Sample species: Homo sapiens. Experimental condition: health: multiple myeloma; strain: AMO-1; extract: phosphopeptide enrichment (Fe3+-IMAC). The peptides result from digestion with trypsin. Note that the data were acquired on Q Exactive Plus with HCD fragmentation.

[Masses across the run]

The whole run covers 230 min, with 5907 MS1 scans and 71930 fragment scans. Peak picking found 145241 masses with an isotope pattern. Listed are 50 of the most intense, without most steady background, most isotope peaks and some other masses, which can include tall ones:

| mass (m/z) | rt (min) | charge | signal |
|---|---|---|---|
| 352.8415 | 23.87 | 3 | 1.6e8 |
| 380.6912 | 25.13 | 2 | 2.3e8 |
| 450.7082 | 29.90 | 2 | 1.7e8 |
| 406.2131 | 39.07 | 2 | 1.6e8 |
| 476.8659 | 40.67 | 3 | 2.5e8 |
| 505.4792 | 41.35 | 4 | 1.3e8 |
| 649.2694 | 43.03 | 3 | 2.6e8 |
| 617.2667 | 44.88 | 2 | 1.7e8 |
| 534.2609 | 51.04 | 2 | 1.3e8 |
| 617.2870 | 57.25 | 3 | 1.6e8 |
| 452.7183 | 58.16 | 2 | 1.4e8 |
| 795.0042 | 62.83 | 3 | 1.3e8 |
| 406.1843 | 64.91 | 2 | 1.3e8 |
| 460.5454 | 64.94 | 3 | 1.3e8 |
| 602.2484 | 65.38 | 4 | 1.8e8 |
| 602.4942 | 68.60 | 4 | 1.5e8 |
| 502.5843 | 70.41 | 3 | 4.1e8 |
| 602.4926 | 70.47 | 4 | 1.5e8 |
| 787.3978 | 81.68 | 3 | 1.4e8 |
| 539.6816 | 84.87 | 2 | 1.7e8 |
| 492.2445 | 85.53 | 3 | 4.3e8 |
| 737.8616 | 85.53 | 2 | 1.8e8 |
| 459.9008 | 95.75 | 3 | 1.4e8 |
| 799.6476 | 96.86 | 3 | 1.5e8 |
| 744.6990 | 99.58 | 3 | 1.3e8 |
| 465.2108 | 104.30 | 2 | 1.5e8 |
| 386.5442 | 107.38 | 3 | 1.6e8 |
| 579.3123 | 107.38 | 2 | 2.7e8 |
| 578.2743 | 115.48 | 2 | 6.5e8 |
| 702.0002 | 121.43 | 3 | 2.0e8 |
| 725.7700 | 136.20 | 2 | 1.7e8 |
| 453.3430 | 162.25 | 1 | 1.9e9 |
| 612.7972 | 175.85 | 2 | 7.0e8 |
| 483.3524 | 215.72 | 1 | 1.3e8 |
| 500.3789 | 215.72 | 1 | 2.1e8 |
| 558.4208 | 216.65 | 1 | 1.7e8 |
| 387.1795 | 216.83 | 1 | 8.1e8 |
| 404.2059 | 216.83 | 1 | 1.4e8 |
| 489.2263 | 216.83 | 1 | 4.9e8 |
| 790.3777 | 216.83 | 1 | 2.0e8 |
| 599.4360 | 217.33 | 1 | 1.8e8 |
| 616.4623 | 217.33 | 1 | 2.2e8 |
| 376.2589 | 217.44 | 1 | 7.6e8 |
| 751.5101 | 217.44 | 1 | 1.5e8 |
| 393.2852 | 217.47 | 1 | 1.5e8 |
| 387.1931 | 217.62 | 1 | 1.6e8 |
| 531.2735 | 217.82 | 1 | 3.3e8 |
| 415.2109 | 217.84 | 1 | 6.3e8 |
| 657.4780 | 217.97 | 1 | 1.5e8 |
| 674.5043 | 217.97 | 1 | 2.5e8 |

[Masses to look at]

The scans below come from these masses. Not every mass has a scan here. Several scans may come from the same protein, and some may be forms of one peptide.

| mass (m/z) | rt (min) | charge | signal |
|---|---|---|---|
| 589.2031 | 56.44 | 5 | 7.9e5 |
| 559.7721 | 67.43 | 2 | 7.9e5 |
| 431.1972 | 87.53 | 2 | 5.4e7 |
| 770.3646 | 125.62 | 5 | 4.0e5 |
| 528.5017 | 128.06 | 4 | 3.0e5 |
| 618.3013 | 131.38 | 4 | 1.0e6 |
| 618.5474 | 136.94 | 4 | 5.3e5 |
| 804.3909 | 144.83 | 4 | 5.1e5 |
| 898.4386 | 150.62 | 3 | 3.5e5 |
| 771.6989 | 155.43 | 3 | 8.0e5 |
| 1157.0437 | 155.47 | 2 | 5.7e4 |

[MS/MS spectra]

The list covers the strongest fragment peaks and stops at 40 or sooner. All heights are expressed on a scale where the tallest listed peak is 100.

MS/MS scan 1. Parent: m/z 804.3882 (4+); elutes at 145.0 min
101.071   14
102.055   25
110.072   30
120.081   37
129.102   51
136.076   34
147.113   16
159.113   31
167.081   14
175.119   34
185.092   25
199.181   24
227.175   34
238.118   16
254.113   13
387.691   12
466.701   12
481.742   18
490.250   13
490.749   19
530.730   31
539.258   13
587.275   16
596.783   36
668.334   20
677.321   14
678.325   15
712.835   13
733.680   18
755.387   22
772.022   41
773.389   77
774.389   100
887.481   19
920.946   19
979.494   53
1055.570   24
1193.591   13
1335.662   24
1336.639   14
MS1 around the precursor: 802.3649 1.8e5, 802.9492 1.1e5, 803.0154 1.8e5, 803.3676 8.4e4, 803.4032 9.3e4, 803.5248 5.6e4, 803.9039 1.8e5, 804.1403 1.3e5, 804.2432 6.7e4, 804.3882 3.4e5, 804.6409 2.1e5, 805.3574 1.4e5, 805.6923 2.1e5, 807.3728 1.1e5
Ions assigned: {"y1+": 175.12, "y4+": 539.26, "y8+": 979.49, "y8++": 490.25, "y12+": 1335.66, "y12++": 668.33, "y17++": 920.95, "b8++": 466.70, "b9++": 530.73, "b10++": 587.28, "b9-H3PO4++": 481.74, "b12-H2O++": 678.33, "a2+": 159.11, "Q immonium": 101.07, "H immonium": 110.07, "F immonium": 120.08, "Y immonium": 136.08, "y8++ M+1": 490.75}
Leading candidate: SVSTRS[+79.9663]PHQLLSPSSFSPSATPSQKYNSR picked at isotope +1 (40%); alternatively S[+79.9663]VSTRSPHQLLSPSSFSPSATPSQKYNSR picked at isotope +1 (30%); alternatively SVS[+79.9663]TRSPHQLLSPSSFSPSATPSQKYNSR picked at isotope +1 (10%); alternatively SVST[+79.9663]RSPHQLLSPSSFSPSATPSQKYNSR picked at isotope +1 (5%)
From: DNA polymerase alpha subunit B (POLA2, Q14181)

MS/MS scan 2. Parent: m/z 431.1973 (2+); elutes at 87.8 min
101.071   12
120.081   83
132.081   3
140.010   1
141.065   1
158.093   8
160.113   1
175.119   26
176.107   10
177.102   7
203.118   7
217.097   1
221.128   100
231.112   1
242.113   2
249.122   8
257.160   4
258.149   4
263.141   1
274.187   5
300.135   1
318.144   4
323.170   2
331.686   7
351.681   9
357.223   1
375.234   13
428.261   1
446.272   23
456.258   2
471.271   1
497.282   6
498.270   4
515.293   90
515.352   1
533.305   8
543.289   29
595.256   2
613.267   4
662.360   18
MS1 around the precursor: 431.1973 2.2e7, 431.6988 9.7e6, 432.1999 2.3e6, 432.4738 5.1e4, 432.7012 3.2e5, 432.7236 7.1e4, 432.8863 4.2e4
Ions assigned: {"y1+": 175.12, "y2+": 274.19, "y3+": 375.23, "y4+": 446.27, "y5+": 613.27, "b2+": 249.12, "y1-NH3+": 158.09, "y2-NH3+": 257.16, "y3-H2O+": 357.22, "y4-H2O+": 428.26, "y5-H3PO4+": 515.29, "y5-H2O+": 595.26, "y5-H3PO4++": 258.15, "y6-H3PO4+": 662.36, "y6-H3PO4++": 331.69, "b2-H2O+": 231.11, "b3-H3PO4+": 318.14, "a2+": 221.13, "F immonium": 120.08}
Leading candidate: TFS[+79.9663]ATVR (99%)
From: Calcium-regulated heat-stable protein 1 (CARHSP1, Q9Y2V2)

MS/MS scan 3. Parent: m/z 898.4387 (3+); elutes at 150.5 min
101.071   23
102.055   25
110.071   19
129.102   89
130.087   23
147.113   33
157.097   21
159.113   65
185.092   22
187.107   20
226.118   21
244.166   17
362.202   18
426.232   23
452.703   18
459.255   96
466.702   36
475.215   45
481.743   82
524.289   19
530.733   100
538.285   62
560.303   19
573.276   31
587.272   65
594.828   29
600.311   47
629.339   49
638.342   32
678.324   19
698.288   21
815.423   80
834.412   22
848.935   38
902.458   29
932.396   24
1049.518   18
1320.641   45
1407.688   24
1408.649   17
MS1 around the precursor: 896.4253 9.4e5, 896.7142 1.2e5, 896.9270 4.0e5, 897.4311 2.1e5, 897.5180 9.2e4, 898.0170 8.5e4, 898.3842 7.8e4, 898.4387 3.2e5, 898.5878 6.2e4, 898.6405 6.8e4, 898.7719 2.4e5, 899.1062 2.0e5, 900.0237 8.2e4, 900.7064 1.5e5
Ions assigned: {"y1+": 147.11, "y3+": 362.20, "y4+": 459.26, "y5+": 560.30, "y8+": 815.42, "y9+": 902.46, "y10+": 1049.52, "y13+": 1320.64, "y14+": 1407.69, "b2+": 187.11, "b6+": 698.29, "b8+": 932.40, "b8++": 466.70, "b9++": 530.73, "b10++": 587.27, "y1-H2O+": 129.10, "y1-NH3+": 130.09, "b6-H3PO4+": 600.31, "b8-H3PO4+": 834.41, "b9-H3PO4++": 481.74, "b10-H3PO4++": 538.29, "b11-H3PO4++": 594.83, "b12-H3PO4++": 638.34, "b12-H2O++": 678.32, "a2+": 159.11, "internal SP-CO": 157.10, "internal SP": 185.09, "Q immonium": 101.07, "H immonium": 110.07}
Leading candidate: SVSTRS[+79.9663]PHQLLSPSSFSPSATPSQK (45%); alternatively SVS[+79.9663]TRSPHQLLSPSSFSPSATPSQK (30%); alternatively SVST[+79.9663]RSPHQLLSPSSFSPSATPSQK (15%)
From: DNA polymerase alpha subunit B (POLA2, Q14181)

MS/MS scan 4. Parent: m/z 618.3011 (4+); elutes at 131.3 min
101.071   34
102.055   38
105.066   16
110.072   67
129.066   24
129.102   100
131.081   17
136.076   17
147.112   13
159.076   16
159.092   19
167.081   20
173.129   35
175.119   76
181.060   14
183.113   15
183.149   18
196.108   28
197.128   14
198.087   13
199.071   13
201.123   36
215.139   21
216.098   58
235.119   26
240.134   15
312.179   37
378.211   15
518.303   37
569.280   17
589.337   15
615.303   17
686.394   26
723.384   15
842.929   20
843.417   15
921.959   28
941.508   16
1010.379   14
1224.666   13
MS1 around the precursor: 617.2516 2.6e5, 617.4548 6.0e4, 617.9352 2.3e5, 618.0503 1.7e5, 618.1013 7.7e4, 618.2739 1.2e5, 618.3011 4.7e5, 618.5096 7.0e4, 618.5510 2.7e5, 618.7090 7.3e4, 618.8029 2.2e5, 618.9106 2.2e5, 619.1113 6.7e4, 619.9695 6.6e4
Ions assigned: {"y1+": 175.12, "y5+": 518.30, "y6+": 589.34, "y7+": 686.39, "b2+": 201.12, "y8-H3PO4++": 378.21, "y10-H3PO4+": 941.51, "y16-H3PO4++": 842.93, "y18-H3PO4++": 921.96, "b2-H2O+": 183.11, "a2+": 173.13, "internal SAG-H2O": 198.09, "internal SAG": 216.10, "Q immonium": 101.07, "E immonium": 102.06, "W immonium": 159.09}
Leading candidate: LSSQISAGEEKWNSVS[+79.9663]PASAGKR picked at isotope +1 (90%)
From: Protein LYRIC (MTDH, Q86UE4)

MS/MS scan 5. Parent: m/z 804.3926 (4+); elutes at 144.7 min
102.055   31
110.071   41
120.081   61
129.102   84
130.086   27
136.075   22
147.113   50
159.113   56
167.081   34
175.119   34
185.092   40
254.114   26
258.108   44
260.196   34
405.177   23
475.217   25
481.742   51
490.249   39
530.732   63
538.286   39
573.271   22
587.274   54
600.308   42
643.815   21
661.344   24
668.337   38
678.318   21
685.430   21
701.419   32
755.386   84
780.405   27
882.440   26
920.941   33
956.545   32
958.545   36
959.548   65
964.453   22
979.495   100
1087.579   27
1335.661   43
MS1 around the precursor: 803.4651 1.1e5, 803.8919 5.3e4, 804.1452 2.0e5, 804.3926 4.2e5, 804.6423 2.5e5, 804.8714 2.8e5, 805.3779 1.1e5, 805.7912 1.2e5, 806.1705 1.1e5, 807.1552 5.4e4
Ions assigned: {"y1+": 175.12, "y7+": 882.44, "y8+": 979.50, "y8++": 490.25, "y12+": 1335.66, "y12++": 668.34, "y17++": 920.94, "y18++": 964.45, "b9++": 530.73, "b10++": 587.27, "b11++": 643.82, "b6-H3PO4+": 600.31, "b9-H3PO4++": 481.74, "b10-H3PO4++": 538.29, "b12-H2O++": 678.32, "a2+": 159.11, "internal SP-H2O": 167.08, "internal SP": 185.09, "H immonium": 110.07, "F immonium": 120.08, "Y immonium": 136.08}
Leading candidate: SVSTRS[+79.9663]PHQLLSPSSFSPSATPSQKYNSR picked at isotope +1 (35%); alternatively S[+79.9663]VSTRSPHQLLSPSSFSPSATPSQKYNSR picked at isotope +1 (30%); alternatively SVS[+79.9663]TRSPHQLLSPSSFSPSATPSQKYNSR picked at isotope +1 (15%); alternatively SVST[+79.9663]RSPHQLLSPSSFSPSATPSQKYNSR picked at isotope +1 (5%)
From: DNA polymerase alpha subunit B (POLA2, Q14181)

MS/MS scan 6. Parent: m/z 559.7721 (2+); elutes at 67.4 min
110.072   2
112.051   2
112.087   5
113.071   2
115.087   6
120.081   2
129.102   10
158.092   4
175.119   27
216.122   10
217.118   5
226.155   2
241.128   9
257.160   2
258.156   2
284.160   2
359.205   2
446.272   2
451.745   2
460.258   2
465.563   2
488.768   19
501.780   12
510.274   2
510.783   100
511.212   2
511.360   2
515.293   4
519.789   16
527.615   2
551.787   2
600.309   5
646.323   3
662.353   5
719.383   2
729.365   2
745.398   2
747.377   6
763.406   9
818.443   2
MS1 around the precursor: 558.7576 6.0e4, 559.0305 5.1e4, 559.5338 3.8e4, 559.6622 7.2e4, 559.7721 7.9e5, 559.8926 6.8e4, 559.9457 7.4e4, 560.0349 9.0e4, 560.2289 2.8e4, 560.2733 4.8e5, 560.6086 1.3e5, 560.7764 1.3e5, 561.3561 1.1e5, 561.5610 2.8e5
Ions assigned: {"y1+": 175.12, "y4+": 446.27, "b2+": 258.16, "b3+": 359.21, "y1-NH3+": 158.09, "y2-NH3+": 257.16, "y5-H3PO4+": 515.29, "y6-H3PO4+": 662.35, "y7-H3PO4+": 763.41, "y8-H3PO4++": 460.26, "b2-NH3+": 241.13, "b6-H3PO4+": 646.32, "b7-H3PO4+": 747.38, "p-H3PO4++": 510.78, "R-NH3 immonium": 112.09, "F immonium": 120.08}
Leading candidate: TRTFS[+79.9663]ATVR (98%)
From: Calcium-regulated heat-stable protein 1 (CARHSP1, Q9Y2V2)

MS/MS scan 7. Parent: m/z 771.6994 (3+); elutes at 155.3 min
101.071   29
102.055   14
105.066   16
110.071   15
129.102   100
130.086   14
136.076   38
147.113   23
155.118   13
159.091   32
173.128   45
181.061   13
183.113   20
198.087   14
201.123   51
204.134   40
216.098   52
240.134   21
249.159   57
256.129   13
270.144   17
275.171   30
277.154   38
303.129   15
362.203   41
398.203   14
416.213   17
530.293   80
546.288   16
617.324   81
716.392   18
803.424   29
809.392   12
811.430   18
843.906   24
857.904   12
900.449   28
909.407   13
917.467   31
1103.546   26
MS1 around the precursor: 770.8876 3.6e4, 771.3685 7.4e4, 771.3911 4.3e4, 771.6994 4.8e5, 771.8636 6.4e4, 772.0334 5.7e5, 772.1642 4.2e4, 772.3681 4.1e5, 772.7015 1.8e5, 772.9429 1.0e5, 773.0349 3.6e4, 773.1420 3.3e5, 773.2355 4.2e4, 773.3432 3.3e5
Ions assigned: {"y1+": 147.11, "y2+": 204.13, "y3+": 275.17, "y4+": 362.20, "y6+": 530.29, "y7+": 617.32, "y8+": 716.39, "y9+": 803.42, "y10+": 917.47, "y11+": 1103.55, "y16++": 809.39, "b2+": 201.12, "b4+": 416.21, "y1-H2O+": 129.10, "y1-NH3+": 130.09, "y10-NH3+": 900.45, "y17-H3PO4++": 843.91, "b2-H2O+": 183.11, "b3-H2O+": 270.14, "b4-H2O+": 398.20, "a2+": 173.13, "internal SQ-H2O": 198.09, "internal SQ": 216.10, "internal SPA": 256.13, "internal SSQ": 303.13, "Q immonium": 101.07, "E immonium": 102.06, "W immonium": 159.09}
Leading candidate: LSSQIS[+79.9663]AGEEKWNSVSPASAGK (99%)
From: Protein LYRIC (MTDH, Q86UE4)

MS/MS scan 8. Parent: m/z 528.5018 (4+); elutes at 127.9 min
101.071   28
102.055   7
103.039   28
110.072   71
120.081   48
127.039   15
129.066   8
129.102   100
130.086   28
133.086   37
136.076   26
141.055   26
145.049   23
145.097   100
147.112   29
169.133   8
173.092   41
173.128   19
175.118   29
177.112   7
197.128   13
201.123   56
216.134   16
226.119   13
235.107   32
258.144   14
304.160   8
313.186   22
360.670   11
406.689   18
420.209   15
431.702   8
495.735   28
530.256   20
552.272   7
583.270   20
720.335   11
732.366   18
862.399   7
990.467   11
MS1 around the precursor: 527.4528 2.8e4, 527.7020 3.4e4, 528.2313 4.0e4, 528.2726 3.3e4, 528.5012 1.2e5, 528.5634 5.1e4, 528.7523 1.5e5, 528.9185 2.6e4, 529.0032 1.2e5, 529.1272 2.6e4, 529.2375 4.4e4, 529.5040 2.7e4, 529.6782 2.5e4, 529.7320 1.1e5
Ions assigned: {"y1+": 147.11, "y4+": 420.21, "y5+": 583.27, "y6+": 720.34, "y6++": 360.67, "y8+": 862.40, "y8++": 431.70, "y10+": 990.47, "y10++": 495.74, "y11++": 552.27, "b2+": 173.09, "y1-H2O+": 129.10, "y1-NH3+": 130.09, "a2+": 145.10, "internal GA-CO": 101.07, "internal GA": 129.07, "internal LGAA": 313.19, "H immonium": 110.07, "Y immonium": 136.08}
Leading candidate: TANPS[+79.9663]KTIDLGAAAHYTGDK (65%); alternatively TANPSKT[+79.9663]IDLGAAAHYTGDK (25%)
From: Clathrin interactor 1 (CLINT1, Q14677)

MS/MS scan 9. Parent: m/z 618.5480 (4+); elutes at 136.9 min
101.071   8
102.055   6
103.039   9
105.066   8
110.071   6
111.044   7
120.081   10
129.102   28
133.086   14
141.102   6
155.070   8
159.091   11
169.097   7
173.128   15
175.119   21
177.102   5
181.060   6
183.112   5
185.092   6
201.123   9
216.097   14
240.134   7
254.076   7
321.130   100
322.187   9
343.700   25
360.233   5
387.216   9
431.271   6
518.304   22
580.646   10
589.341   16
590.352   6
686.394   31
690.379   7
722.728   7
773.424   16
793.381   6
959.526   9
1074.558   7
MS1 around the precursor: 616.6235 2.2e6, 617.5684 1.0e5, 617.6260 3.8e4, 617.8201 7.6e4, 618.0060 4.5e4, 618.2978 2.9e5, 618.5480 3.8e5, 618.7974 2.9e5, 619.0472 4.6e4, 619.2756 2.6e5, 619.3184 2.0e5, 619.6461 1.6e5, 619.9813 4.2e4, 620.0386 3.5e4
Ions assigned: {"y1+": 175.12, "y3+": 360.23, "y4+": 431.27, "y5+": 518.30, "y6+": 589.34, "y7+": 686.39, "y7++": 343.70, "y8+": 773.42, "y8++": 387.22, "y10+": 959.53, "y11+": 1074.56, "b2+": 201.12, "b2-H2O+": 183.11, "a2+": 173.13, "internal PA-CO": 141.10, "internal PA": 169.10, "internal SP": 185.09, "internal SQ": 216.10, "Q immonium": 101.07, "E immonium": 102.06, "W immonium": 159.09}
Leading candidate: LSSQIS[+79.9663]AGEEKWN[+0.9840]SVSPASAGKR picked at isotope +1 (80%)
From: Protein LYRIC (MTDH, Q86UE4), if the peptide is right

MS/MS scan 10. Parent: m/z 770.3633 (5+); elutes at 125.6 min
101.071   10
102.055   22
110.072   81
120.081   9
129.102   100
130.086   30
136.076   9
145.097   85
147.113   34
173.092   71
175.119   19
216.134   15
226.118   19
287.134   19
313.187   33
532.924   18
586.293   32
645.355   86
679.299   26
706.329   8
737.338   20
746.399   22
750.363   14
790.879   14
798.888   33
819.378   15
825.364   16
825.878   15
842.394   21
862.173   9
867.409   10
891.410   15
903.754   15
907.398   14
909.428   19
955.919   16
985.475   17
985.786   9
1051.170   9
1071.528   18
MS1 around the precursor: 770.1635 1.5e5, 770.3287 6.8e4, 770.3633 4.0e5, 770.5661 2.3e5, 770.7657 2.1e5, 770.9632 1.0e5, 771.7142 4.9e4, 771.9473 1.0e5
Ions assigned: {"y1+": 147.11, "y6+": 645.36, "y7+": 746.40, "y10+": 1071.53, "y14++": 750.36, "y15++": 798.89, "y15+++": 532.92, "y16++": 842.39, "y23+++": 819.38, "y27+++": 909.43, "y29+++": 985.48, "b2+": 173.09, "b3+": 287.13, "y1-H2O+": 129.10, "y1-NH3+": 130.09, "a2+": 145.10, "internal PQ": 226.12, "internal LGAA": 313.19, "Q immonium": 101.07, "H immonium": 110.07, "Y immonium": 136.08}
Leading candidate: TANPS[+79.9663]KTIDLGAAAHYTGDKASPDQNASTHTPQSSVK picked at isotope +1 (40%); alternatively TANPSKT[+79.9663]IDLGAAAHYTGDKASPDQNASTHTPQSSVK picked at isotope +1 (25%); alternatively TANPSKTIDLGAAAHYTGDKAS[+79.9663]PDQNASTHTPQSSVK picked at isotope +1 (10%); alternatively TANPSKTIDLGAAAHYT[+79.9663]GDKASPDQNASTHTPQSSVK picked at isotope +1 (5%)
From: Clathrin interactor 1 (CLINT1, Q14677), if the peptide is right

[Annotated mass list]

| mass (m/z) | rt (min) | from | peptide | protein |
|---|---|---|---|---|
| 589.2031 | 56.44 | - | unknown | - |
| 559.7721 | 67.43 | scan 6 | TRTFS[+79.9663]ATVR | CARHSP1 |
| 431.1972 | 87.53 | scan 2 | TFS[+79.9663]ATVR | CARHSP1 |
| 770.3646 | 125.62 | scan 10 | TANPS[+79.9663]KTIDLGAAAHYTGDKASPDQNASTHTPQSSVK picked at isotope +1 (only a guess) | CLINT1, if the peptide is right |
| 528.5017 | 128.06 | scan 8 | TANPS[+79.9663]KTIDLGAAAHYTGDK (site uncertain) | CLINT1 |
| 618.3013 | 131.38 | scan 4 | LSSQISAGEEKWNSVS[+79.9663]PASAGKR picked at isotope +1 | MTDH |
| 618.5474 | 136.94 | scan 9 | LSSQIS[+79.9663]AGEEKWN[+0.9840]SVSPASAGKR picked at isotope +1 (uncertain) | MTDH, if the peptide is right |
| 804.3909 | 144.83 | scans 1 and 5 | SVSTRS[+79.9663]PHQLLSPSSFSPSATPSQKYNSR picked at isotope +1 (site uncertain) | POLA2 |
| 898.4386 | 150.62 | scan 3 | SVSTRS[+79.9663]PHQLLSPSSFSPSATPSQK (site uncertain) | POLA2 |
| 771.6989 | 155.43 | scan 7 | LSSQIS[+79.9663]AGEEKWNSVSPASAGK | MTDH |
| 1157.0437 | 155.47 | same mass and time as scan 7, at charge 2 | LSSQIS[+79.9663]AGEEKWNSVSPASAGK | MTDH |

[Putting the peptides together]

- Scans 1, 3 and 5: 2 peptides of DNA polymerase alpha subunit B (POLA2, Q14181). These scans cover residues 136-164 of its 598 residues.
- Scans 2 and 6: 2 peptides of Calcium-regulated heat-stable protein 1 (CARHSP1, Q9Y2V2). These scans cover residues 48-56 of its 147 residues.
- Scans 4 and 7: 2 peptides of Protein LYRIC (MTDH, Q86UE4). These scans cover residues 293-315 of its 582 residues. Scan 9 may belong here too.